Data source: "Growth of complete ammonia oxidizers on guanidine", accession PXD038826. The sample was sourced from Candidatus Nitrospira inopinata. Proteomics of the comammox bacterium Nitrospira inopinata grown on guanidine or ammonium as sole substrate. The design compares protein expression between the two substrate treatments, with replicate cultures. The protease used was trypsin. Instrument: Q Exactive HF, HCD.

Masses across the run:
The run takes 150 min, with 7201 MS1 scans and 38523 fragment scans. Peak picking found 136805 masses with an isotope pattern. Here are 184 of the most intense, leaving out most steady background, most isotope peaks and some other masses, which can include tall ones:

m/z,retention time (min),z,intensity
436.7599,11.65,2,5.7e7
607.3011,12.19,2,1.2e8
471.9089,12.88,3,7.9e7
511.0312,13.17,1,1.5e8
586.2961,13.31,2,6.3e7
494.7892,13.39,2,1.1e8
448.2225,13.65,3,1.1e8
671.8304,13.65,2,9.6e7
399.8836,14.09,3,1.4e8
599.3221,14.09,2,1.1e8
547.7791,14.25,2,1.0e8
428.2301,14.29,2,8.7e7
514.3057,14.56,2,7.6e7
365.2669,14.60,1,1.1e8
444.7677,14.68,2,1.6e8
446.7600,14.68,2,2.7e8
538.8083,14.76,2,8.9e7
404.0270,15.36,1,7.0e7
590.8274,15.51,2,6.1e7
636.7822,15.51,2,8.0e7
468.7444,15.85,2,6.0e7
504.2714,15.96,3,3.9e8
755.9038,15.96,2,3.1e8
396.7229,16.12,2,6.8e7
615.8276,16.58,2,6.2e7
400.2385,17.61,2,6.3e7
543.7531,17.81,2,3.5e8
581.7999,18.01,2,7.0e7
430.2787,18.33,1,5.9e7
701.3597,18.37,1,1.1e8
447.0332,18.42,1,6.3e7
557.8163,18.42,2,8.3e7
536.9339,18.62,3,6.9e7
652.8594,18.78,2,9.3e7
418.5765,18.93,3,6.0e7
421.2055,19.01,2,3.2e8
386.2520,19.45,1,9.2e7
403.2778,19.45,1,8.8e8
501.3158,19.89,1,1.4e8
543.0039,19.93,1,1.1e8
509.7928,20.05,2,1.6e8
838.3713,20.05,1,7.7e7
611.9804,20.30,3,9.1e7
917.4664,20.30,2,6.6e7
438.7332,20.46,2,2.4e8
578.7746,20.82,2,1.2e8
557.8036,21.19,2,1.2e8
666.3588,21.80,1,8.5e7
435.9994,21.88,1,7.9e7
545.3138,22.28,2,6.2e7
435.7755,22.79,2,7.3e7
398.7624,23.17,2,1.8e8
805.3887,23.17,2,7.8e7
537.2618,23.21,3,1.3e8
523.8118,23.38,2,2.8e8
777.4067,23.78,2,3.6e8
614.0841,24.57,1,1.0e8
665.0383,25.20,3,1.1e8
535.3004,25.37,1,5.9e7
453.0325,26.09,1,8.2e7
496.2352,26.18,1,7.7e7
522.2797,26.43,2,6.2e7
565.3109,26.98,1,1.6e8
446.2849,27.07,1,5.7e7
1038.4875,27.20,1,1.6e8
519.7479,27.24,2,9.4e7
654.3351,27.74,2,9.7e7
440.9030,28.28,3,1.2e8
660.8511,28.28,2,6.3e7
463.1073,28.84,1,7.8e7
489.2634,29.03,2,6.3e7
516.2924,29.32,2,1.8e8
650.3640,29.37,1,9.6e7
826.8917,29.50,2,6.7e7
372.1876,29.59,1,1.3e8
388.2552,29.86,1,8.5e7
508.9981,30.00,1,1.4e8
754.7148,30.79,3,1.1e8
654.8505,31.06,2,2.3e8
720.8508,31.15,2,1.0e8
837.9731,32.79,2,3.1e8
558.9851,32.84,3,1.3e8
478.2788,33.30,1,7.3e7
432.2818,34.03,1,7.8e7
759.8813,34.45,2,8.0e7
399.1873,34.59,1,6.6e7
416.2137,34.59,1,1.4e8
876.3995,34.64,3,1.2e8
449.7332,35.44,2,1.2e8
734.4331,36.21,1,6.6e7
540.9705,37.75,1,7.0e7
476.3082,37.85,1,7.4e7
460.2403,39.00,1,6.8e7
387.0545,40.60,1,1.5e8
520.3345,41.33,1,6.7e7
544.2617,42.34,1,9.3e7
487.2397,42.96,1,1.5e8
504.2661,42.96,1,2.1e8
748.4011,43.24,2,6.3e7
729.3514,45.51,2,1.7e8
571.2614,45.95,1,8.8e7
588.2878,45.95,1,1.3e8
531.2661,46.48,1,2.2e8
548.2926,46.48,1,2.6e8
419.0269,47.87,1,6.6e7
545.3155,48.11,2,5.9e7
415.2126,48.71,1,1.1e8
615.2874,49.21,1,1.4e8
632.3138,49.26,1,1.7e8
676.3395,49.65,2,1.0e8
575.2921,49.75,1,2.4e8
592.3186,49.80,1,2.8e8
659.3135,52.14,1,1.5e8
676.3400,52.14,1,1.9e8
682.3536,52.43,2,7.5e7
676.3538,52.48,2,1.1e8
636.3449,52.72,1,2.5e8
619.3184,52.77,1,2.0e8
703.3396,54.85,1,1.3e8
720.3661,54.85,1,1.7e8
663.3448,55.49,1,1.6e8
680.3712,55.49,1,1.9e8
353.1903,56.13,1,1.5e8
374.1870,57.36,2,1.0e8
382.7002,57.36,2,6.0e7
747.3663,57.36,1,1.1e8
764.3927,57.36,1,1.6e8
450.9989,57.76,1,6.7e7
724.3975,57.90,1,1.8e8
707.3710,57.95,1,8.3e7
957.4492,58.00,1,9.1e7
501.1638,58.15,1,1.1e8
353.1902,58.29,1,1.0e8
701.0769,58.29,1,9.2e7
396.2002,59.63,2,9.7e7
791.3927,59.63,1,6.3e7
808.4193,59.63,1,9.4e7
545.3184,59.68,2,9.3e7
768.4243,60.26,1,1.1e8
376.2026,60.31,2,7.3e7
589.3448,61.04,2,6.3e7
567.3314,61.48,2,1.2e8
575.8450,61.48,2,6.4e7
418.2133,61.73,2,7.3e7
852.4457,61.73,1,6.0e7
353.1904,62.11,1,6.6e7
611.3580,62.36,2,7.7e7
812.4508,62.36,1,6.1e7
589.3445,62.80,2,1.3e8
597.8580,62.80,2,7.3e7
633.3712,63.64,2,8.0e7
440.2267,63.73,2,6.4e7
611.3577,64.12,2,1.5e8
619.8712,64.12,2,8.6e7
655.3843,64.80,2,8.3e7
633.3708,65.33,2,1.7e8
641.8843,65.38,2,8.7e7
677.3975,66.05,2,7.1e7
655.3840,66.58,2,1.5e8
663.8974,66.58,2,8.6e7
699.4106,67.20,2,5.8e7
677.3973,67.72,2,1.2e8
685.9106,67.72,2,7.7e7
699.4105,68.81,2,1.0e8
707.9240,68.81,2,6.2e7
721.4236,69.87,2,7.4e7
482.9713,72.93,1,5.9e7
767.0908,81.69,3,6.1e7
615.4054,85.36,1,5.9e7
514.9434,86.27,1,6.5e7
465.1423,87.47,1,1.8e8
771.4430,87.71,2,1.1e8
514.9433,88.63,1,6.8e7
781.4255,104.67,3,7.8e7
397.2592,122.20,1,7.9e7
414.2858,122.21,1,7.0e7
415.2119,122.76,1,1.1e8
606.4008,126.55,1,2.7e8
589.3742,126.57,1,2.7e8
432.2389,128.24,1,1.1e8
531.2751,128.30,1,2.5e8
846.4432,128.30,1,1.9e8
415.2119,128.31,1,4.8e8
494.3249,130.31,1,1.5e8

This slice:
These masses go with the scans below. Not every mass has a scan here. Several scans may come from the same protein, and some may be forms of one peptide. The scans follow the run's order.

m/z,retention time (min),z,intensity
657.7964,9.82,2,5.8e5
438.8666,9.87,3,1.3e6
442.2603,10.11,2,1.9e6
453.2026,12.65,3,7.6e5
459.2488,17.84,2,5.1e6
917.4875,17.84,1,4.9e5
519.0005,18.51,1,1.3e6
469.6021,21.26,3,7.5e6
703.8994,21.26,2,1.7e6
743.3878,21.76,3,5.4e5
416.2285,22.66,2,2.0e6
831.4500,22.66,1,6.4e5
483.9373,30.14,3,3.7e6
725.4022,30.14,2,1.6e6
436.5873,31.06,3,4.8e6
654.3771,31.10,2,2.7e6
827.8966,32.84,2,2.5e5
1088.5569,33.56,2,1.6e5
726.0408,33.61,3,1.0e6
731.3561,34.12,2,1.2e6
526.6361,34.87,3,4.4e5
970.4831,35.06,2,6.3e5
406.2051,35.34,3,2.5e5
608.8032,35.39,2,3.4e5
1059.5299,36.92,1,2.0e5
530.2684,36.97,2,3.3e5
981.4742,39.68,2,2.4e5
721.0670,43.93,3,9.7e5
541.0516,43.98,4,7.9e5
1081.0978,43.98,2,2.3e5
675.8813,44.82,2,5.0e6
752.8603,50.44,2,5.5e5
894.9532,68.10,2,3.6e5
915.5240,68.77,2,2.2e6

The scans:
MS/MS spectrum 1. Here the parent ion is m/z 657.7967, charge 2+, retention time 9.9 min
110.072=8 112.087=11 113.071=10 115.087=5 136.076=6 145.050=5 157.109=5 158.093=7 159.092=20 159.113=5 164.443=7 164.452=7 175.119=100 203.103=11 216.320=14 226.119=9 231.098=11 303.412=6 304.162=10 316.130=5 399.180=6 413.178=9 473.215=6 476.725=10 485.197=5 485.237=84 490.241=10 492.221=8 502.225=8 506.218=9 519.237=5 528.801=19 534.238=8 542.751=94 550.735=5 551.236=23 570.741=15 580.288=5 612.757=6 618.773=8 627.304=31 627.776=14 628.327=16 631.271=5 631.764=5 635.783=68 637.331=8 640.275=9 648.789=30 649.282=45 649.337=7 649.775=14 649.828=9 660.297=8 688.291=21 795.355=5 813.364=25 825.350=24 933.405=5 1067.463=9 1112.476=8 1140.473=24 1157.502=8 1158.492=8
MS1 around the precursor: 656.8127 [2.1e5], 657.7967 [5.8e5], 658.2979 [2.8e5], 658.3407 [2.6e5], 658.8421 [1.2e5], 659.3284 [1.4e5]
Fragment assignments: y1 at 175.119, y2 at 304.162, y3 at 490.241, y4 at 627.304, y6 at 813.364, y7++ at 485.237, y8++ at 542.751, b2 at 231.098, b4 at 502.225, b6 at 688.291, b7 at 825.350, b7++ at 413.178, b8++ at 506.218, b9 at 1140.473, b9++ at 570.741, y1-H2O at 157.109, y1-NH3 at 158.093, y3-NH3 at 473.215, y6-H2O at 795.355, y7-NH3++ at 476.725, y8-NH3 at 1067.463, y8-NH3++ at 534.238, b4-NH3 at 485.197, a2 at 203.103, a6 at 660.297, a9 at 1112.476, prec-H2O++ at 648.789, prec-NH3++ at 649.282, int(WE) at 316.130, imm. H at 110.072, imm. R-NH3 at 112.087, imm. W at 159.092
Best match: TEDRGEHWER
Estimated probability: 0.99

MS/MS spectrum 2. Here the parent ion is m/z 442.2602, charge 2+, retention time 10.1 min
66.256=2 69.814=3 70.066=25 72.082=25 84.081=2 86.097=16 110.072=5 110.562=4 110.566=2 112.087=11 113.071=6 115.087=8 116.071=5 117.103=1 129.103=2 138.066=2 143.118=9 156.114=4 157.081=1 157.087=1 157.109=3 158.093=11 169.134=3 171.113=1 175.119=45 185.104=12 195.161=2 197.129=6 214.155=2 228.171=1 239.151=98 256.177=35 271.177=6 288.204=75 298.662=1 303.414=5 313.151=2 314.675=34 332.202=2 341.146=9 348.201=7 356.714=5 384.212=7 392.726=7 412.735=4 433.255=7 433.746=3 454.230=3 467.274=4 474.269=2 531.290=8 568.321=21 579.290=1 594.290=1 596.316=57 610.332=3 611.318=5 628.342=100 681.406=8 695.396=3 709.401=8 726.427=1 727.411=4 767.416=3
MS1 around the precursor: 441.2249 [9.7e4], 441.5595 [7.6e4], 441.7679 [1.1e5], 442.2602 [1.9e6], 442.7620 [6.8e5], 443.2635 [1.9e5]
Fragment assignments: y1 at 175.119, y2 at 288.204, y4 at 474.269, y5 at 531.290, y6 at 628.342, y6++ at 314.675, y7++ at 392.726, b2 at 256.177, b5 at 467.274, b6 at 596.316, b6++ at 298.662, b7 at 709.401, y1-H2O at 157.109, y1-NH3 at 158.093, y2-NH3 at 271.177, y6-H2O at 610.332, y6-NH3 at 611.318, y7-NH3 at 767.416, y7-NH3++ at 384.212, b2-NH3 at 239.151, b6-NH3 at 579.290, a6 at 568.321, a7 at 681.406, prec-H2O++ at 433.255, prec-NH3++ at 433.746, int(PGGE) at 341.146, int(PGGEL) at 454.230, imm. P at 70.066, imm. V at 72.082, imm. L/I at 86.097, imm. R-NH3 at 112.087
Best match: VRPGGELR
Estimated probability: 0.99

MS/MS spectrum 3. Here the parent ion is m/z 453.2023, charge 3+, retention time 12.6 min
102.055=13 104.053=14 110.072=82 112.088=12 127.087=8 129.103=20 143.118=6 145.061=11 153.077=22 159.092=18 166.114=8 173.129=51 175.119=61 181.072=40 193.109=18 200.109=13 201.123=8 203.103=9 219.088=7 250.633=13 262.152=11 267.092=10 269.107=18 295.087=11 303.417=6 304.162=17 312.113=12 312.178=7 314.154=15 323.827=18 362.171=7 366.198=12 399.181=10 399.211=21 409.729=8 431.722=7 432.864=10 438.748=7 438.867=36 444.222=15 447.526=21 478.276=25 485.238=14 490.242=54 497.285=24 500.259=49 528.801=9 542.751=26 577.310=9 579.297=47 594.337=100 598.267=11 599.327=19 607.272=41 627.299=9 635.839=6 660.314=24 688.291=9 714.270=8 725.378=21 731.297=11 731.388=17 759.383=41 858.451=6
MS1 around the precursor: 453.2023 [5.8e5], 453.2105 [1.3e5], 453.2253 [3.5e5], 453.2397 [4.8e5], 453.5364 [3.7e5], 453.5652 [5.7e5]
Against scan 1, the neutral mass is about 43.01 Da heavier. Recurring here: scan 1's y1, y2, y3, y4, y7++ and y8++. Shifted by that mass: scan 1's b6 to 731.297.
Fragment assignments: y1 at 175.119, y2 at 304.162, y3 at 490.242, y4 at 627.299, y4++ at 314.154, y7++ at 485.238, y7+++ at 323.827, y8++ at 542.751, y8+++ at 362.171, y9++ at 607.272, b1 at 145.061, b6 at 731.297, y9-H2O++ at 598.267, b6-NH3 at 714.270, prec-NH3+++ at 447.526, imm. E at 102.055, imm. H at 110.072, imm. R-NH3 at 112.088, imm. W at 159.092
Best match: [Carbamyl]-TEDRGEHWER
Estimated probability: 0.80
Alternatives: something unlisted (0.20)

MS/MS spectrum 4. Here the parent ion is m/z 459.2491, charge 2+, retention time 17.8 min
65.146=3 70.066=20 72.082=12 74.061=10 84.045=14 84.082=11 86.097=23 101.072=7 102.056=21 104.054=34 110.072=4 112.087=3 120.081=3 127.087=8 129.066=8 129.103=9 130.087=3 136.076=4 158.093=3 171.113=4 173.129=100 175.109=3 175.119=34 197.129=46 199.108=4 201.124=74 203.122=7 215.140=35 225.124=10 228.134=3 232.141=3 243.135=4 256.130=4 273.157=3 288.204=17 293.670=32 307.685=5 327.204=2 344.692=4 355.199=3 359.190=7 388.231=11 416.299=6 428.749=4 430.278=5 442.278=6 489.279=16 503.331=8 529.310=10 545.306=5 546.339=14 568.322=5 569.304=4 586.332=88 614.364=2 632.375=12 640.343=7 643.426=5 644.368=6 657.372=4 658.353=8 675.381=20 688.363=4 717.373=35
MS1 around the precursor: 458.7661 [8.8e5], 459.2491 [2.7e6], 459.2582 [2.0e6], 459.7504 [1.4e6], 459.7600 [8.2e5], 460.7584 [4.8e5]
Fragment assignments: y1 at 175.119, y2 at 232.141, y4 at 388.231, y5 at 489.279, y6 at 586.332, y6++ at 293.670, y7 at 717.373, y7++ at 359.190, b2 at 201.124, y1-NH3 at 158.093, y6-H2O at 568.322, y6-NH3 at 569.304, a1 at 74.061, a2 at 173.129, int(PT-CO) at 171.113, int(PT) at 199.108, int(PTG) at 256.130, int(PTGV) at 355.199, imm. P at 70.066, imm. V at 72.082, imm. M at 104.054, imm. R-NH3 at 112.087
Best match: TVMPTGVGR
Estimated probability: 0.99

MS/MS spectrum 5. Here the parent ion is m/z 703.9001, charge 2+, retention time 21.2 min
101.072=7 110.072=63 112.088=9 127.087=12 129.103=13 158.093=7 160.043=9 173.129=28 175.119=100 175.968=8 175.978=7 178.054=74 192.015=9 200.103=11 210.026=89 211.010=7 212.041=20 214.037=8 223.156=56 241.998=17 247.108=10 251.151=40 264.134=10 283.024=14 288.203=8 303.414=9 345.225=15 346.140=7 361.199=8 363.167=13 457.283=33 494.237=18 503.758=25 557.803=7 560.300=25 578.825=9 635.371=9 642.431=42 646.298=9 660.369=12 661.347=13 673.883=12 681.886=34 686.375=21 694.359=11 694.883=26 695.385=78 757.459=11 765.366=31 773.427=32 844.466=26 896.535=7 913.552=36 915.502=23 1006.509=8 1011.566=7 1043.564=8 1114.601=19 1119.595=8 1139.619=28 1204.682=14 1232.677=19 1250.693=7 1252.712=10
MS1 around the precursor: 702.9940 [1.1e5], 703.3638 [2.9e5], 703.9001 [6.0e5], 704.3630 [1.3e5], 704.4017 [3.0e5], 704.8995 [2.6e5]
Fragment assignments: y1 at 175.119, y2 at 288.203, y5 at 642.431, y6 at 757.459, y7 at 913.552, y7++ at 457.283, y9++ at 578.825, y10++ at 635.371, b2 at 251.151, b4 at 494.237, b6 at 765.366, b8 at 1006.509, b8++ at 503.758, b9 at 1119.595, b9++ at 560.300, b10 at 1232.677, y1-NH3 at 158.093, y7-NH3 at 896.535, y8-NH3 at 1011.566, y9-NH3 at 1139.619, y10-NH3 at 1252.712, b3-H2O at 361.199, a2 at 223.156, a10 at 1204.682, prec-NH3++ at 695.385, imm. Q at 101.072, imm. H at 110.072, imm. R-NH3 at 112.088
Best match: HIQDRDLQLLR
Estimated probability: 0.99

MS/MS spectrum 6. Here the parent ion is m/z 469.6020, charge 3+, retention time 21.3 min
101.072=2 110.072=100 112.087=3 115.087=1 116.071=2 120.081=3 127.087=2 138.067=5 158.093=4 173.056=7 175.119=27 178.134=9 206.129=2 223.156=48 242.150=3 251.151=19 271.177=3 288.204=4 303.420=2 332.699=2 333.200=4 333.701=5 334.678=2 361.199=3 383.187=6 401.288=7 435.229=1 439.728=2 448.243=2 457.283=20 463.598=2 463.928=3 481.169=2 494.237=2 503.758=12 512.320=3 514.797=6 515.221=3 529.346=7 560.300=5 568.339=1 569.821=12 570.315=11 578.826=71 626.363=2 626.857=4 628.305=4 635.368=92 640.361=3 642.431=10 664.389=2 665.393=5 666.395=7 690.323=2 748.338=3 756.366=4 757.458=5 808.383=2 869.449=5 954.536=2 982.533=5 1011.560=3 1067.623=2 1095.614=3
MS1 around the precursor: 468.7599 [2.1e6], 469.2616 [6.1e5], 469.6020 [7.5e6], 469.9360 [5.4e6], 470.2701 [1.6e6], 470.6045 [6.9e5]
Same neutral mass as scan 5, in a different charge state and at about the same time. Recurring here: scan 5's b9++, y1, y2, y5, y6, y7++, y9++ and y10++.
Fragment assignments: y1 at 175.119, y2 at 288.204, y3 at 401.288, y4 at 529.346, y5 at 642.431, y6 at 757.458, y7++ at 457.283, y8++ at 514.797, y9++ at 578.826, y10++ at 635.368, b2 at 251.151, b4 at 494.237, b6++ at 383.187, b7++ at 439.728, b8++ at 503.758, b9++ at 560.300, y1-NH3 at 158.093, y2-NH3 at 271.177, y4-NH3 at 512.320, y8-NH3 at 1011.560, y9-H2O++ at 569.821, y9-NH3++ at 570.315, y10-H2O++ at 626.363, y10-NH3++ at 626.857, b3-H2O at 361.199, b6-NH3 at 748.338, a2 at 223.156, prec-H2O+++ at 463.598, prec-NH3+++ at 463.928, int(IQ) at 242.150, int(QDRD) at 515.221, imm. Q at 101.072, imm. H at 110.072, imm. R-NH3 at 112.087
Best match: HIQDRDLQLLR
Estimated probability: 0.99

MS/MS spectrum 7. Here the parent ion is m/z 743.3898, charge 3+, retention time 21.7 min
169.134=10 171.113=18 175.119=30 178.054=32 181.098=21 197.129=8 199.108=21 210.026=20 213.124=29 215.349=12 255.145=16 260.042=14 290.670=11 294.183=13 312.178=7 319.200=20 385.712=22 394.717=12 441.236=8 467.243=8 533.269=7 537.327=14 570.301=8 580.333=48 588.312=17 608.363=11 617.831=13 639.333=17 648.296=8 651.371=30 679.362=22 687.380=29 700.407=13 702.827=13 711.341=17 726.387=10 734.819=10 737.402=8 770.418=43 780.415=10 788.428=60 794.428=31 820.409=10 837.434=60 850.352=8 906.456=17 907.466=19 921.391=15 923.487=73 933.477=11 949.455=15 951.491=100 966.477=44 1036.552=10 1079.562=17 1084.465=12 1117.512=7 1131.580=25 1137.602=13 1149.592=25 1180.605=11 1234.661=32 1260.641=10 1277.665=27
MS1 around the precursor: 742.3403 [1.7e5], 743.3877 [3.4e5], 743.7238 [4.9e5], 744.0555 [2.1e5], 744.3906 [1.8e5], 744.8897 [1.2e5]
Fragment assignments: y1 at 175.119, y2 at 312.178, y4 at 580.333, y4++ at 290.670, y5 at 651.371, y6 at 780.415, y7 at 837.434, y8 at 966.477, y9 at 1079.562, y10 at 1180.605, y11 at 1277.665, y11++ at 639.333, b6 at 588.312, b7 at 687.380, b8 at 788.428, b8++ at 394.717, b9 at 951.491, b11 at 1149.592, y7-NH3 at 820.409, y8-NH3 at 949.455, y11-NH3 at 1260.641, b6-H2O at 570.301, b8-H2O at 770.418, b8-H2O++ at 385.712, b9-H2O at 933.477, b9-H2O++ at 467.243, b11-H2O at 1131.580, int(PT-CO) at 171.113, int(PT-H2O) at 181.098, int(PT) at 199.108, int(PTIE) at 441.236
Best match: SRATATVTYPTIEGEAPK[Carbamyl]HR
Estimated probability: 0.90

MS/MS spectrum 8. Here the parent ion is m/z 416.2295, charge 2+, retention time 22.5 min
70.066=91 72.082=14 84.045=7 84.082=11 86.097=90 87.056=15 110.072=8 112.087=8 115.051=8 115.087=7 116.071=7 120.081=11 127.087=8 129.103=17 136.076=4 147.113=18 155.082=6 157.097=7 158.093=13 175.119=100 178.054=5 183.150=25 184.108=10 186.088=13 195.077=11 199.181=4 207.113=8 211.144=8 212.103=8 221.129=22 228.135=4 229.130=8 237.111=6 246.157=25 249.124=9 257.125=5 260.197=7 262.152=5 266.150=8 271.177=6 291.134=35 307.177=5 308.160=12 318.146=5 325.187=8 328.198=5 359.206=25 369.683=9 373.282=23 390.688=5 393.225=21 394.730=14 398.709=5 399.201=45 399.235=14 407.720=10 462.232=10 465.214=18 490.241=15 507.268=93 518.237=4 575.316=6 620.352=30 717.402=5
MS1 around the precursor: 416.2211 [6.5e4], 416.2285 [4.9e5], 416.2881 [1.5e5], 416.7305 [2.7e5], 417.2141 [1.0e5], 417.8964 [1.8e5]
Fragment assignments: y1 at 175.119, y2 at 246.157, y3 at 393.225, y4 at 507.268, y5 at 620.352, y6 at 717.402, y6++ at 359.206, b2 at 212.103, b3 at 325.187, y1-NH3 at 158.093, y2-NH3 at 229.130, y4-NH3 at 490.241, b2-NH3 at 195.077, b3-H2O at 307.177, b3-NH3 at 308.160, a1 at 87.056, a2 at 184.108, int(PL-CO) at 183.150, int(PL) at 211.144, int(LN) at 228.135, imm. P at 70.066, imm. L/I at 86.097, imm. R-NH3 at 112.087, imm. F at 120.081
Best match: NPLNFAR
Estimated probability: 0.99

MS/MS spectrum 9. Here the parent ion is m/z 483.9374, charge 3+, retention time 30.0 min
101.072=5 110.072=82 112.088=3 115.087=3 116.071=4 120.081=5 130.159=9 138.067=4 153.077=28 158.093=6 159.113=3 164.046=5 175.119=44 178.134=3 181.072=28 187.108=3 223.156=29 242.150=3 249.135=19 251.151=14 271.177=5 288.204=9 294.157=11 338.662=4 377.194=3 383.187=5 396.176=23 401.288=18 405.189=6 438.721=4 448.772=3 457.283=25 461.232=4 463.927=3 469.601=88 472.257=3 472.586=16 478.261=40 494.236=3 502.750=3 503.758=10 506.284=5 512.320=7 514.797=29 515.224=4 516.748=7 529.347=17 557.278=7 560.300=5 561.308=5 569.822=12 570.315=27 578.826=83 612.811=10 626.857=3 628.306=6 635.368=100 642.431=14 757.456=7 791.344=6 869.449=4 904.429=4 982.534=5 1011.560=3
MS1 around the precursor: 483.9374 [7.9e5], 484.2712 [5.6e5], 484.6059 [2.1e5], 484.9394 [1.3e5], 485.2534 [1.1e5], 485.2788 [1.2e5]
Compared with scan 5, the neutral mass is about 43.00 Da heavier. Recurring here: scan 5's y1, y2, y5, y6, y7++, y9++ and y10++. Moved by the same mass: scan 5's b2 to 294.157.
Fragment assignments: y1 at 175.119, y2 at 288.204, y3 at 401.288, y4 at 529.347, y5 at 642.431, y6 at 757.456, y7++ at 457.283, y8++ at 514.797, y9++ at 578.826, y10++ at 635.368, b1 at 181.072, b2 at 294.157, b7++ at 461.232, y1-NH3 at 158.093, y2-NH3 at 271.177, y4-NH3 at 512.320, y7-NH3++ at 448.772, y8-NH3 at 1011.560, y8-NH3++ at 506.284, y9-H2O++ at 569.822, y9-NH3++ at 570.315, y10-NH3++ at 626.857, b3-NH3 at 405.189, b5-NH3++ at 338.662, b6-NH3 at 791.344, b6-NH3++ at 396.176, b7-NH3 at 904.429, b8-NH3++ at 516.748, a1 at 153.077, prec-NH3+++ at 478.261, int(IQ) at 242.150, int(QDRD) at 515.224, imm. Q at 101.072, imm. H at 110.072, imm. R-NH3 at 112.088
Best match: [Carbamyl]-HIQDRDLQLLR
Estimated probability: 0.85
Alternatives: something unlisted (0.15)

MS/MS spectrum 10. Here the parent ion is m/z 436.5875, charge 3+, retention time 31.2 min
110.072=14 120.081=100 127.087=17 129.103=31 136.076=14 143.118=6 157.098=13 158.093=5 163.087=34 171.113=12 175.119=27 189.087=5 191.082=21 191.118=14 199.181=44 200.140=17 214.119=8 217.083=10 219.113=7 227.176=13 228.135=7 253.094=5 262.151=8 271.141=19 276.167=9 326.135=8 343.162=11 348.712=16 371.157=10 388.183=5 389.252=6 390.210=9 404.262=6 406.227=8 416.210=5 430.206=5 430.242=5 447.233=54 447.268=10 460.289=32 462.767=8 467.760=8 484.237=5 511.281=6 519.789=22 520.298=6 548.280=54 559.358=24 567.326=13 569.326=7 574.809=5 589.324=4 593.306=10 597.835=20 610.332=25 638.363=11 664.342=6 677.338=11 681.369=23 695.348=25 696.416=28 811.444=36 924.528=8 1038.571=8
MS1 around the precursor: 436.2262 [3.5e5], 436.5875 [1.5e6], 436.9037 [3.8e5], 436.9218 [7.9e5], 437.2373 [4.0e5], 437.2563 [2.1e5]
Fragment assignments: y1 at 175.119, y3 at 389.252, y4 at 460.289, y5 at 559.358, y6 at 696.416, y6++ at 348.712, y7 at 811.444, y7++ at 406.227, y8 at 924.528, y8++ at 462.767, y9 at 1038.571, y9++ at 519.789, y10++ at 569.326, y11++ at 597.835, b2 at 171.113, b11++ at 567.326, y1-NH3 at 158.093, y9-NH3++ at 511.281, y11-NH3++ at 589.324, a2 at 143.118, int(GVN) at 271.141, int(NID) at 343.162, imm. H at 110.072
Best match: LGVNIDHVATLR
Estimated probability: 0.99

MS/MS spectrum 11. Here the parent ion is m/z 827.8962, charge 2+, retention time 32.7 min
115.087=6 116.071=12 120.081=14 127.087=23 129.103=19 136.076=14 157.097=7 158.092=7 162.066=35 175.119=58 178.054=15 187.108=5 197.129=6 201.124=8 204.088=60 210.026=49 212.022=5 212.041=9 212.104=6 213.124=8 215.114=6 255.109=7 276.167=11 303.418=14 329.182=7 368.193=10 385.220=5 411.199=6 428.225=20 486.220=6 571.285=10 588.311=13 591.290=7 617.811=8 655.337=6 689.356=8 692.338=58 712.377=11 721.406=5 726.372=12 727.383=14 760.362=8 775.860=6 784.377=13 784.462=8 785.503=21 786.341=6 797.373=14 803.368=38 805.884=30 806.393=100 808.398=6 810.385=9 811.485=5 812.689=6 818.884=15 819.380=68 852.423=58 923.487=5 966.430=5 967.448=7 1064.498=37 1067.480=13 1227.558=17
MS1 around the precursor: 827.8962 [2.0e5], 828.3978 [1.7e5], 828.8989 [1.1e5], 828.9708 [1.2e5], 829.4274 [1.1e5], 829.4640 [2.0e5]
Fragment assignments: y1 at 175.119, y2 at 276.167, y5 at 588.311, y6 at 689.356, y7 at 852.423, y8 at 967.448, y9 at 1064.498, y10 at 1227.558, y11++ at 692.338, b1 at 157.097, b3 at 428.225, b4 at 591.290, b6 at 803.368, b7 at 966.430, b8 at 1067.480, y1-NH3 at 158.092, y5-NH3 at 571.285, b3-NH3 at 411.199, b6-NH3 at 786.341, a1 at 129.103, prec-H2O++ at 818.884, prec-NH3++ at 819.380, int(PN) at 212.104, imm. Y at 136.076
Best match: [Carbamyl]-LDRYPDYTPNTTR
Estimated probability: 0.85
Alternatives: something unlisted (0.15)

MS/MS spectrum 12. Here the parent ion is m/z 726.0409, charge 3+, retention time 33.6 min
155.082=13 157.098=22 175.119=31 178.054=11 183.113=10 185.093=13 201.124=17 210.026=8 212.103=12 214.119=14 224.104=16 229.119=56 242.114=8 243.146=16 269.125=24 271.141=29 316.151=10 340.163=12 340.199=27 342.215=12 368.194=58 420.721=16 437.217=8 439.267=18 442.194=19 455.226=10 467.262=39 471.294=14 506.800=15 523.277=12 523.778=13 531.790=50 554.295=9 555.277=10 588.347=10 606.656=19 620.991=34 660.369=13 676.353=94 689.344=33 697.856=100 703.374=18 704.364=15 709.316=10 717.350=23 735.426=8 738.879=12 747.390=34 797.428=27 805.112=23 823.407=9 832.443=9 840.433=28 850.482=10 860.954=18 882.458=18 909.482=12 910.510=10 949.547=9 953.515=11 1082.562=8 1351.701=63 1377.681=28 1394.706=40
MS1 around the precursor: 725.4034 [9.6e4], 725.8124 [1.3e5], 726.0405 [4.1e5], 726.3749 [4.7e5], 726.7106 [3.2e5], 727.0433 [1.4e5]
Fragment assignments: y1 at 175.119, y4 at 588.347, y5 at 703.374, y6 at 840.433, y6++ at 420.721, y7 at 953.515, y8 at 1082.562, y11 at 1394.706, y11++ at 697.856, y12++ at 747.390, y16++ at 882.458, y17+++ at 620.991, b2 at 229.119, b3 at 316.151, y6-NH3 at 823.407, y11-NH3 at 1377.681, y11-NH3++ at 689.344, y12-NH3++ at 738.879, a2 at 201.124, int(PGG) at 212.103, int(GGV) at 214.119, int(SPG-H2O) at 224.104, int(SPG) at 242.114, int(PGGG) at 269.125, int(GGGV) at 271.141, int(PGGGV) at 368.194, int(PSQE) at 442.194, int(PGGGVV) at 467.262, int(PSQEI) at 555.277
Best match: IDSPGGGVVPSQEIHDEIK[Carbamyl]R
Estimated probability: 0.85
Alternatives: something unlisted (0.15)

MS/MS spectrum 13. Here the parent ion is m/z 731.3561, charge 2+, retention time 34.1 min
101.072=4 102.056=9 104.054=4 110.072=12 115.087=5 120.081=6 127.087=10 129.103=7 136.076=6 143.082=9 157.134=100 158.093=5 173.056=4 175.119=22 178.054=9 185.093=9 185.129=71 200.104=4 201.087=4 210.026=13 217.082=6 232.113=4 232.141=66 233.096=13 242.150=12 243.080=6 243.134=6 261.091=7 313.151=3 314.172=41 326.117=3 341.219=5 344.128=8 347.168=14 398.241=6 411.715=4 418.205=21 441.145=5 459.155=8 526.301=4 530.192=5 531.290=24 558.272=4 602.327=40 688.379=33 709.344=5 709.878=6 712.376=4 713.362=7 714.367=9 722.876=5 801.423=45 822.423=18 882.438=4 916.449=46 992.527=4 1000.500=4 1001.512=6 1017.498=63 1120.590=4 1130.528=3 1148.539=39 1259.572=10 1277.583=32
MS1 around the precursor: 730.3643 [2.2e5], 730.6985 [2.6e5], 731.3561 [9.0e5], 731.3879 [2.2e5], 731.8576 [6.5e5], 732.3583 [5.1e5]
Fragment assignments: y1 at 175.119, y2 at 232.141, y3 at 347.168, y4 at 418.205, y5 at 531.290, y6 at 602.327, y8 at 801.423, y9 at 916.449, y10 at 1017.498, y11 at 1148.539, y12 at 1277.583, b2 at 185.129, b3 at 314.172, y1-NH3 at 158.093, y7-H2O at 712.376, y7-NH3 at 713.362, y11-H2O at 1130.528, y12-H2O at 1259.572, a2 at 157.134, int(DG) at 173.056, int(AQ) at 200.104, int(TD) at 217.082, int(MT) at 233.096, int(EM-H2O) at 243.080, int(IE) at 243.134, int(EM) at 261.091, imm. Q at 101.072, imm. E at 102.056, imm. M at 104.054
Best match: AIEMTDAQALADGR
Estimated probability: 0.99

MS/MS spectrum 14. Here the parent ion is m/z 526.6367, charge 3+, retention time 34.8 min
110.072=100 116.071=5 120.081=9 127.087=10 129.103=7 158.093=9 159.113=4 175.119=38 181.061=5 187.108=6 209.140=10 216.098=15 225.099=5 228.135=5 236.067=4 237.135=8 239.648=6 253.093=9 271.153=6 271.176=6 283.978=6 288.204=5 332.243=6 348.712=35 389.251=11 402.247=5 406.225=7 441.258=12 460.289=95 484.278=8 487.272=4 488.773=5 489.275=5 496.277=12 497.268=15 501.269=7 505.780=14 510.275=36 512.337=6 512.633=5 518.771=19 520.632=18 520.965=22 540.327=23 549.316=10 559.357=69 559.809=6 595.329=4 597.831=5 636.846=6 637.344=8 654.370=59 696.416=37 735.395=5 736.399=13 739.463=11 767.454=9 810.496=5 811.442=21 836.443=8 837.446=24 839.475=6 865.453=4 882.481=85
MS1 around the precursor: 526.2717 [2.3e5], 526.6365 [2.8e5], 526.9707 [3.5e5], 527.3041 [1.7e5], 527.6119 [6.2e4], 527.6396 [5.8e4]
Against scan 10, this peptide measures about 270.15 Da heavier. Shared peaks include that scan's y3, y4, y5, y6, y6++, y7, y7++ and y11++. Shifted by that mass: scan 10's b2 to 441.258 (b4 here).
Fragment assignments: y1 at 175.119, y2 at 288.204, y3 at 389.251, y4 at 460.289, y5 at 559.357, y6 at 696.416, y6++ at 348.712, y7 at 811.442, y7++ at 406.225, y11++ at 597.831, b2 at 271.153, b4 at 441.258, b5 at 540.327, b6 at 654.370, b7 at 767.454, b8 at 882.481, b9++ at 510.275, b10++ at 559.809, b11++ at 595.329, y1-NH3 at 158.093, y2-NH3 at 271.176, b6-NH3 at 637.344, b8-NH3 at 865.453, b9-H2O++ at 501.269, b12-H2O++ at 636.846, a7 at 739.463, prec-H2O+++ at 520.632, int(HV-CO) at 209.140, int(DH-CO) at 225.099, int(NI) at 228.135, int(HV) at 237.135, int(DH) at 253.093, imm. H at 110.072, prec-H2O+++ 13C at 520.965
Best match: [Carbamyl]-ARLGVNIDHVATLR
Estimated probability: 0.70
Alternatives: something unlisted (0.30)

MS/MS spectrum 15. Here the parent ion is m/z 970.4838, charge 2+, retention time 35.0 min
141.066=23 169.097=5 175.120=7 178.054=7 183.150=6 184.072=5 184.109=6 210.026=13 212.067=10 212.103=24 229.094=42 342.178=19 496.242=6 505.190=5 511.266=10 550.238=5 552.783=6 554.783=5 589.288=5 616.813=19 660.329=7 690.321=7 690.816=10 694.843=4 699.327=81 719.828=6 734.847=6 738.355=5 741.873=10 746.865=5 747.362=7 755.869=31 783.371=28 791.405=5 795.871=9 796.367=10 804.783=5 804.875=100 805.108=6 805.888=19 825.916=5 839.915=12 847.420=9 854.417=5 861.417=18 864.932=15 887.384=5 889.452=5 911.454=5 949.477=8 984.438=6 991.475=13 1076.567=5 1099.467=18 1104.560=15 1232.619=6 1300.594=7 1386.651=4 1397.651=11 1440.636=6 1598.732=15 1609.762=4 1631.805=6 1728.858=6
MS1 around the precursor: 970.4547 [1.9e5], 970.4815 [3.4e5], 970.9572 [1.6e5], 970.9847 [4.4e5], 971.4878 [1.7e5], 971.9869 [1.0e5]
Fragment assignments: -
Best match: none found

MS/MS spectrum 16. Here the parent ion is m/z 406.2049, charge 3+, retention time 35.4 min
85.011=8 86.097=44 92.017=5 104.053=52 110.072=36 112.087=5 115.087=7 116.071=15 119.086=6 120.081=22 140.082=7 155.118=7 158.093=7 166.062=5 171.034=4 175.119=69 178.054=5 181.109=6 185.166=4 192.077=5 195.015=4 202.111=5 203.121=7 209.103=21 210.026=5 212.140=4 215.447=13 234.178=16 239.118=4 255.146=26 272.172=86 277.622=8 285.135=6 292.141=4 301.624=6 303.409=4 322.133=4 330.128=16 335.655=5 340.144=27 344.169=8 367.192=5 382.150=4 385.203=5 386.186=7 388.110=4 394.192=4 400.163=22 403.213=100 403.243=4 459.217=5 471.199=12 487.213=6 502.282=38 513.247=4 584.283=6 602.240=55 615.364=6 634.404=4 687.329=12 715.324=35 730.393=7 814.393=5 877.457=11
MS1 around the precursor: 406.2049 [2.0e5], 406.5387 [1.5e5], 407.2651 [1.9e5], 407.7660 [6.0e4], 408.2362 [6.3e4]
Fragment assignments: y1 at 175.119, y2 at 272.172, y3 at 403.213, y3++ at 202.111, y4 at 502.282, y5 at 615.364, y6 at 730.393, y7 at 877.457, b3 at 340.144, b4 at 487.213, b5 at 602.240, b5++ at 301.624, b6 at 715.324, b7 at 814.393, y1-NH3 at 158.093, y2-NH3 at 255.146, y3-H2O at 385.203, y3-NH3 at 386.186, b3-H2O at 322.133, a4 at 459.217, a6 at 687.329, int(AH-CO) at 181.109, int(AH) at 209.103, int(HF) at 285.135, int(HFD) at 400.163, int(AHFD) at 471.199, int(HFDL) at 513.247, imm. L/I at 86.097, imm. M at 104.053, imm. H at 110.072, imm. R-NH3 at 112.087, imm. F at 120.081
Best match: MAHFDLVMPR
Estimated probability: 0.99

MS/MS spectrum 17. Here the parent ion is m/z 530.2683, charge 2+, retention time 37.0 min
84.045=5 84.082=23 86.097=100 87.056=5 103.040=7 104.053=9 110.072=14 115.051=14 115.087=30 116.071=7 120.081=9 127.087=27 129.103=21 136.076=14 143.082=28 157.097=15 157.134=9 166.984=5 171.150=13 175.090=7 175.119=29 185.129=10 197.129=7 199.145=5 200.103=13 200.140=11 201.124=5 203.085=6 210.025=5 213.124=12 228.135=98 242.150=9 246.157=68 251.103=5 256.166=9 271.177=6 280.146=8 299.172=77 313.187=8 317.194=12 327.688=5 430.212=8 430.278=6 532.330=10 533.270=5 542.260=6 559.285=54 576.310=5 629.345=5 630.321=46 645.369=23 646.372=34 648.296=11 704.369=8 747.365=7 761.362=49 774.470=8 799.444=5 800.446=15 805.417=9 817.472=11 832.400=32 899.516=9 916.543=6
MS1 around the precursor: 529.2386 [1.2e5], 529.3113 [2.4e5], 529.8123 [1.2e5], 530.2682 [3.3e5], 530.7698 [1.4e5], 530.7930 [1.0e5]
Fragment assignments: y1 at 175.119, y2 at 246.157, y5 at 559.285, y5++ at 280.146, y6 at 630.321, y7 at 761.362, y8 at 832.400, b1 at 115.051, b2 at 228.135, b3 at 299.172, b4 at 430.212, y5-NH3 at 542.260, a1 at 87.056, a2 at 200.140, a3 at 271.177, int(LA-CO) at 157.134, int(AM-CO) at 175.090, int(LA) at 185.129, int(AM) at 203.085, imm. L/I at 86.097, imm. M at 104.053
Best match: [Carbamyl]-ALAMAPTDAR
Estimated probability: 0.90

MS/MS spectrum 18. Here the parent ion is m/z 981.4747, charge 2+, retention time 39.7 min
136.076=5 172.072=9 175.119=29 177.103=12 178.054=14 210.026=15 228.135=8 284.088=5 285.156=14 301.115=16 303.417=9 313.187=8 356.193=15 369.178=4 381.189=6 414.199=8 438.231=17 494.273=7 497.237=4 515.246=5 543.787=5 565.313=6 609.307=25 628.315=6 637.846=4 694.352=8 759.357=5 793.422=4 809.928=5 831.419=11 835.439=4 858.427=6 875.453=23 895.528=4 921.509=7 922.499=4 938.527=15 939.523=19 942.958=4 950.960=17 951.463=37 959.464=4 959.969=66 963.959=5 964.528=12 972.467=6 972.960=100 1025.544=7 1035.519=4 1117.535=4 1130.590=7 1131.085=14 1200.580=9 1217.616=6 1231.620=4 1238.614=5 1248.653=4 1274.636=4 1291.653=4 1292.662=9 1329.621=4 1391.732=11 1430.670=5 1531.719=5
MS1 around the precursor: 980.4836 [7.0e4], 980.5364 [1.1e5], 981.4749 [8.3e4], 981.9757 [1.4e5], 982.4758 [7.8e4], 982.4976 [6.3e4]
Fragment assignments: y1 at 175.119, y7 at 875.453, y11 at 1217.616, y11++ at 609.307, y15++ at 831.419, b1 at 172.072, b2 at 301.115, b3 at 414.199, b4 at 515.246, b9 at 972.467, y5-NH3 at 628.315, y6-NH3 at 759.357, y7-NH3 at 858.427, y11-NH3 at 1200.580, y12-NH3 at 1329.621, y13-NH3 at 1430.670, y14-NH3 at 1531.719, b2-NH3 at 284.088, b4-H2O at 497.237, prec-NH3++ at 972.960, int(GGL) at 228.135
Best match: [Carbamyl]-QELTTEGGLDVMGQRER
Estimated probability: 0.90

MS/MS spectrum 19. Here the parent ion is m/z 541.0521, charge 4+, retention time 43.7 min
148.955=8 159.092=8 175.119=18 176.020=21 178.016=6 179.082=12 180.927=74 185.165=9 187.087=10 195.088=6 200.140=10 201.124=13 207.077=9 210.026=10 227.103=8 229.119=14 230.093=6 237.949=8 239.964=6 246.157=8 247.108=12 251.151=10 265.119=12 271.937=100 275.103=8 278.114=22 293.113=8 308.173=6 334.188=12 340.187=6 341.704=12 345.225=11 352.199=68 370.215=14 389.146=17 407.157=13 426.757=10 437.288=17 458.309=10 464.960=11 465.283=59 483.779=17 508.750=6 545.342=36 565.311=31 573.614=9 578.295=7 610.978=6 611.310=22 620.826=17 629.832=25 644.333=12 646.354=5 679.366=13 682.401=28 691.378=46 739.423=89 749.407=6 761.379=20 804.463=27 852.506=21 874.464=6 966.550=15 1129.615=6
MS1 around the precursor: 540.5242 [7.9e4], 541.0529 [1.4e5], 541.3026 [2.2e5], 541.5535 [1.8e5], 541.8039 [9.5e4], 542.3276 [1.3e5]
Fragment assignments: y1 at 175.119, y2 at 246.157, y3 at 345.225, y4 at 458.309, y5 at 545.342, y6 at 682.401, y6++ at 341.704, y7 at 739.423, y7++ at 370.215, y8 at 852.506, y8++ at 426.757, y9 at 966.550, y9++ at 483.779, y10 at 1129.615, y10++ at 565.311, y11++ at 629.832, y12++ at 679.366, b3 at 352.199, b4 at 465.283, b6 at 691.378, b7 at 804.463, y11-H2O++ at 620.826, b3-H2O at 334.188, a4 at 437.288, int(GH) at 195.088, int(SI) at 201.124, int(PE) at 227.103, int(VE) at 229.119, int(HI) at 251.151, int(EY-CO) at 265.119, int(EY-H2O) at 275.103, int(YN) at 278.114, int(EY) at 293.113, int(IGH) at 308.173, int(IPE) at 340.187, int(EYN-H2O) at 389.146, int(EYN) at 407.157
Best match: LTHIPEIVEYNIGHSIVAR
Estimated probability: 0.99

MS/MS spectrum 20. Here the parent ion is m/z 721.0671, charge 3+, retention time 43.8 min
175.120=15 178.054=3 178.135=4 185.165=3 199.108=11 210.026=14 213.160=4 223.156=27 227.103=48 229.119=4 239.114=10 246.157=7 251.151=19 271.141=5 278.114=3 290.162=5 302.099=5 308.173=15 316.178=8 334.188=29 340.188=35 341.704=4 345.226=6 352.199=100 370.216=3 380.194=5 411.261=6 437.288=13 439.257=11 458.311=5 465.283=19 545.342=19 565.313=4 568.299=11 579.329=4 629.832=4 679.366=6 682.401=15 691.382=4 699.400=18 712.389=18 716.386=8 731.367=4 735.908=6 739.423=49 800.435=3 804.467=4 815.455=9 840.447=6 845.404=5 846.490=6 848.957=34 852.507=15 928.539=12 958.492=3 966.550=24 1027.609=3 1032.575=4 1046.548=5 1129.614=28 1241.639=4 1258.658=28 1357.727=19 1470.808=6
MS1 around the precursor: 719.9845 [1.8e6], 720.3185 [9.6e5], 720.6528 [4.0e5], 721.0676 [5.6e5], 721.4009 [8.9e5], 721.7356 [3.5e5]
The same neutral mass as scan 19, at another charge and at about the same time. The peaks in common include scan 19's y7, y7++, y8, y9, y10, y10++, y11++ and y12++.
Fragment assignments: y1 at 175.120, y2 at 246.157, y3 at 345.226, y4 at 458.311, y5 at 545.342, y6 at 682.401, y6++ at 341.704, y7 at 739.423, y7++ at 370.216, y8 at 852.507, y9 at 966.550, y10 at 1129.614, y10++ at 565.313, y11 at 1258.658, y11++ at 629.832, y12 at 1357.727, y12++ at 679.366, y13 at 1470.808, y13++ at 735.908, y14++ at 800.435, y15++ at 848.957, b3 at 352.199, b4 at 465.283, b6 at 691.382, b7 at 804.467, b9 at 1032.575, y11-NH3 at 1241.639, y15-NH3++ at 840.447, b3-H2O at 334.188, a4 at 437.288, int(IV-CO) at 185.165, int(PE-CO) at 199.108, int(IV) at 213.160, int(HI-CO) at 223.156, int(PE) at 227.103, int(VE) at 229.119, int(TH) at 239.114, int(HI) at 251.151, int(YN) at 278.114, int(IGH) at 308.173, int(IPE) at 340.188, int(PEIV) at 439.257, int(PEIVE) at 568.299, int(PEIVEY) at 731.367
Best match: LTHIPEIVEYNIGHSIVAR
Estimated probability: 0.99

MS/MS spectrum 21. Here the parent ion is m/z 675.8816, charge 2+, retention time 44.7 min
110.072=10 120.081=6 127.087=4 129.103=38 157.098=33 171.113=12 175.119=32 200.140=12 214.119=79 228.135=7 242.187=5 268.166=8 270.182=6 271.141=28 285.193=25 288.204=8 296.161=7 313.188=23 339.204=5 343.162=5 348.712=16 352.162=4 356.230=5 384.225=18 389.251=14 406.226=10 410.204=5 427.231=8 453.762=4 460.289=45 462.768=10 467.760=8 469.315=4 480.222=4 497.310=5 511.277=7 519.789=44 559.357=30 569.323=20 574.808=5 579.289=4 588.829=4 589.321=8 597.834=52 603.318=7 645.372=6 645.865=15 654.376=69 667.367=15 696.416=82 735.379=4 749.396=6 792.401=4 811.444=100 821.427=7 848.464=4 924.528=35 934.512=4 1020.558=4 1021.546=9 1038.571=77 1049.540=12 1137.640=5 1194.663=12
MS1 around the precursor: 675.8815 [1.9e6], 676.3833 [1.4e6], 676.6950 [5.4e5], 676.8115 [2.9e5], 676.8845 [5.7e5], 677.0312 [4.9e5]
Relative to scan 10, the neutral mass is about 43.01 Da heavier. The peaks in common include scan 10's y7, y7++, y8, y8++, y9, y9++, y10++ and y11++. Moved by the same mass, divided by the ion's charge: scan 10's b2 to 214.119, b11++ to 588.829.
Fragment assignments: y1 at 175.119, y2 at 288.204, y3 at 389.251, y4 at 460.289, y5 at 559.357, y6 at 696.416, y6++ at 348.712, y7 at 811.444, y7++ at 406.226, y8 at 924.528, y8++ at 462.768, y9 at 1038.571, y9++ at 519.789, y10 at 1137.640, y10++ at 569.323, y11 at 1194.663, y11++ at 597.834, b1 at 157.098, b2 at 214.119, b3 at 313.188, b4 at 427.231, b7 at 792.401, b11++ at 588.829, y8-H2O++ at 453.762, y9-H2O at 1020.558, y9-NH3 at 1021.546, y9-NH3++ at 511.277, y11-NH3++ at 589.321, b4-NH3 at 410.204, a1 at 129.103, a3 at 285.193, prec-NH3++ at 667.367, int(VA) at 171.113, int(NI-CO) at 200.140, int(NI) at 228.135, int(GVN) at 271.141, int(NID) at 343.162, int(DHV) at 352.162, int(GVNI) at 384.225, int(NIDH) at 480.222, imm. H at 110.072
Best match: [Carbamyl]-LGVNIDHVATLR
Estimated probability: 0.85
Alternatives: something unlisted (0.15)

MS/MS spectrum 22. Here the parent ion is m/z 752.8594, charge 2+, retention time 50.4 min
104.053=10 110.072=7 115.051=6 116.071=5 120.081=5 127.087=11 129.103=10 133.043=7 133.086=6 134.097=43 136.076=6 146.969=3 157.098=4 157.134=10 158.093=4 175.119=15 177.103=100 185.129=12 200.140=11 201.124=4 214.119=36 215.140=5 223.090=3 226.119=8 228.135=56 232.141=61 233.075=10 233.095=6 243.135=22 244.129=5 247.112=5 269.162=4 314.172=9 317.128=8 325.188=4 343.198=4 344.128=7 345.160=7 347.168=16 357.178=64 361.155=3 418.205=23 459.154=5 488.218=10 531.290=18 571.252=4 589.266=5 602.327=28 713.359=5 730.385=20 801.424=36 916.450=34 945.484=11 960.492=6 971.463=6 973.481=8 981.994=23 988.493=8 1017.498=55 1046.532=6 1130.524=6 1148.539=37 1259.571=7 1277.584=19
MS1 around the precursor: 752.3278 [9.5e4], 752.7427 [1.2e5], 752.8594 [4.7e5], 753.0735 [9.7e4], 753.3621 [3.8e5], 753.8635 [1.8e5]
Compared with scan 13, this peptide measures about 43.01 Da heavier. The peaks in common include scan 13's y4, y5, y6, y8, y9, y10, y11 and y12. Moved by the same mass: scan 13's b2 to 228.135, b3 to 357.178.
Fragment assignments: y1 at 175.119, y2 at 232.141, y3 at 347.168, y4 at 418.205, y5 at 531.290, y6 at 602.327, y7 at 730.385, y8 at 801.424, y9 at 916.450, y10 at 1017.498, y11 at 1148.539, y12 at 1277.584, b1 at 115.051, b2 at 228.135, b3 at 357.178, b4 at 488.218, b5 at 589.266, y1-NH3 at 158.093, y7-NH3 at 713.359, y11-H2O at 1130.524, y12-H2O at 1259.571, b5-H2O at 571.252, a2 at 200.140, int(AL-CO) at 157.134, int(AL) at 185.129, int(IE-CO) at 215.140, int(MT) at 233.095, int(IE) at 243.135, imm. M at 104.053
Best match: [Carbamyl]-AIEMTDAQALADGR
Estimated probability: 0.85
Alternatives: something unlisted (0.15)

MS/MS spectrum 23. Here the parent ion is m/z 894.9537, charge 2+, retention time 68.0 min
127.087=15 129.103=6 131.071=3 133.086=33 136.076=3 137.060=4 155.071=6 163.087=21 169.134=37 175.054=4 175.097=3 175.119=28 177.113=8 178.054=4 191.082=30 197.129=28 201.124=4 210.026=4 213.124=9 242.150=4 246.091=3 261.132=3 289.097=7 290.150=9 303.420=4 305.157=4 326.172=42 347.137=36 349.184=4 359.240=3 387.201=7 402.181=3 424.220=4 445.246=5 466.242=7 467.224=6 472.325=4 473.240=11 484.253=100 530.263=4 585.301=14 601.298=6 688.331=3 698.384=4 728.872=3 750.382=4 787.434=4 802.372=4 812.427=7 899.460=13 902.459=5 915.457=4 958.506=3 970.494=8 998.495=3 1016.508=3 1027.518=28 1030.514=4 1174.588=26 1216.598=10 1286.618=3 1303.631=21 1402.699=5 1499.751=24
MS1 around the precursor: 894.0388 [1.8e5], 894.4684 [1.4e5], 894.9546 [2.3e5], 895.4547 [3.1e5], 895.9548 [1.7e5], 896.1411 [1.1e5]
Fragment assignments: y1 at 175.119, y4 at 484.253, y5 at 585.301, y6 at 698.384, y7 at 812.427, y8 at 899.460, y9 at 970.494, y10 at 1027.518, y11 at 1174.588, y12 at 1303.631, y14++ at 750.382, b1 at 191.082, b2 at 290.150, b3 at 387.201, b13 at 1402.699, b14 at 1499.751, y4-H2O at 466.242, y4-NH3 at 467.224, a1 at 163.087, int(VP-CO) at 169.134, int(VP) at 197.129, int(PVE) at 326.172, int(PVEF) at 473.240, int(PVEFG) at 530.263, int(PVEFGA) at 601.298
Best match: [Carbamyl]-FVPVEFGASNLTPPDR
Estimated probability: 0.90

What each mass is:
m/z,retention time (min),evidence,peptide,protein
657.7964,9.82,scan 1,TEDRGEHWER,BNR repeat protein (A0A0S4KPA2)
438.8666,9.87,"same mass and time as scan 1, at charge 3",TEDRGEHWER,BNR repeat protein (A0A0S4KPA2)
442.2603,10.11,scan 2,VRPGGELR,Multicopper oxidase (A0A0S4KPR2)
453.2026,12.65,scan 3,[Carbamyl]-TEDRGEHWER (uncertain),"BNR repeat protein (A0A0S4KPA2), if the peptide is right"
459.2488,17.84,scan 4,TVMPTGVGR,Multicopper oxidase (A0A0S4KPR2)
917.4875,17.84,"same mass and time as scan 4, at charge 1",TVMPTGVGR,Multicopper oxidase (A0A0S4KPR2)
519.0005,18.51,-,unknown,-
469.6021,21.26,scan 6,HIQDRDLQLLR,pdxJ
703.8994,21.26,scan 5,HIQDRDLQLLR,pdxJ
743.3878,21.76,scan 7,SRATATVTYPTIEGEAPK[Carbamyl]HR,Multicopper oxidase (A0A0S4KPR2)
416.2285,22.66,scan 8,NPLNFAR,Multicopper oxidase (A0A0S4KPR2)
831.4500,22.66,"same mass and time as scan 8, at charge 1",NPLNFAR,Multicopper oxidase (A0A0S4KPR2)
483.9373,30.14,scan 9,[Carbamyl]-HIQDRDLQLLR,pdxJ
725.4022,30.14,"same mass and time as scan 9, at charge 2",[Carbamyl]-HIQDRDLQLLR,pdxJ
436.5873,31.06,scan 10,LGVNIDHVATLR,pdxJ
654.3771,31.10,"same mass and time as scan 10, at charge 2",LGVNIDHVATLR,pdxJ
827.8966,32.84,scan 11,[Carbamyl]-LDRYPDYTPNTTR,Multicopper oxidase (A0A0S4KPR2)
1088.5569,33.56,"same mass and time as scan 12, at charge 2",IDSPGGGVVPSQEIHDEIK[Carbamyl]R,"Putative Peptidase S49, signal peptide peptidase SppA (A0A0S4KP95)"
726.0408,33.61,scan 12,IDSPGGGVVPSQEIHDEIK[Carbamyl]R,"Putative Peptidase S49, signal peptide peptidase SppA (A0A0S4KP95)"
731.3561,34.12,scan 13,AIEMTDAQALADGR,"Putative Peptidase S49, signal peptide peptidase SppA (A0A0S4KP95)"
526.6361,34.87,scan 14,[Carbamyl]-ARLGVNIDHVATLR (uncertain),"pdxJ, if the peptide is right"
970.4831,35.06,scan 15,unknown,-
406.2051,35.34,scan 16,MAHFDLVMPR,Multicopper oxidase (A0A0S4KPR2)
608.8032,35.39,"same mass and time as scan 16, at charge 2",MAHFDLVMPR,Multicopper oxidase (A0A0S4KPR2)
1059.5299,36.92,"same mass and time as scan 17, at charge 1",[Carbamyl]-ALAMAPTDAR,BNR repeat protein (A0A0S4KPA2)
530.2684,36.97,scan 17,[Carbamyl]-ALAMAPTDAR,BNR repeat protein (A0A0S4KPA2)
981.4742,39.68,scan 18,[Carbamyl]-QELTTEGGLDVMGQRER,pdxJ
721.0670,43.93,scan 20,LTHIPEIVEYNIGHSIVAR,pdxJ
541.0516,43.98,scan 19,LTHIPEIVEYNIGHSIVAR,pdxJ
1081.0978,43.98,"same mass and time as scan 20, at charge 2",LTHIPEIVEYNIGHSIVAR,pdxJ
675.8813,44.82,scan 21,[Carbamyl]-LGVNIDHVATLR,pdxJ
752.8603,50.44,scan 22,[Carbamyl]-AIEMTDAQALADGR,"Putative Peptidase S49, signal peptide peptidase SppA (A0A0S4KP95)"
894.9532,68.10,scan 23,[Carbamyl]-FVPVEFGASNLTPPDR,Multicopper oxidase (A0A0S4KPR2)
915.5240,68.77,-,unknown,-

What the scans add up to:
- Scans 1 and 17: 2 peptides of BNR repeat protein (NITINOP_1224, A0A0S4KPA2, Candidatus Nitrospira). These scans cover residues 237-246 and 301-310 of its 343 residues. Scan 3 may belong here too.
- Scans 2, 4, 7, 8, 11, 16 and 23: 7 peptides of Multicopper oxidase (NITINOP_1014, A0A0S4KPR2, Candidatus Nitrospira). These scans cover residues 1940-1952, 1963-1978, 2019-2038, 2153-2160, 2163-2171, 2216-2222 and 2231-2240 of its 2288 residues.
- Scans 5, 6, 9, 10, 18, 19, 20 and 21: 4 peptides of Pyridoxine 5'-phosphate synthase (pdxJ, A0A0S4KTP9, Candidatus Nitrospira). These scans cover residues 4-15, 50-60, 97-113 and 201-219 of its 237 residues. Scan 14 may belong here too.
- Scans 12, 13 and 22: 2 peptides of Putative Peptidase S49, signal peptide peptidase SppA (NITINOP_1293, A0A0S4KP95, Candidatus Nitrospira). These scans cover residues 84-103 and 211-224 of its 300 residues.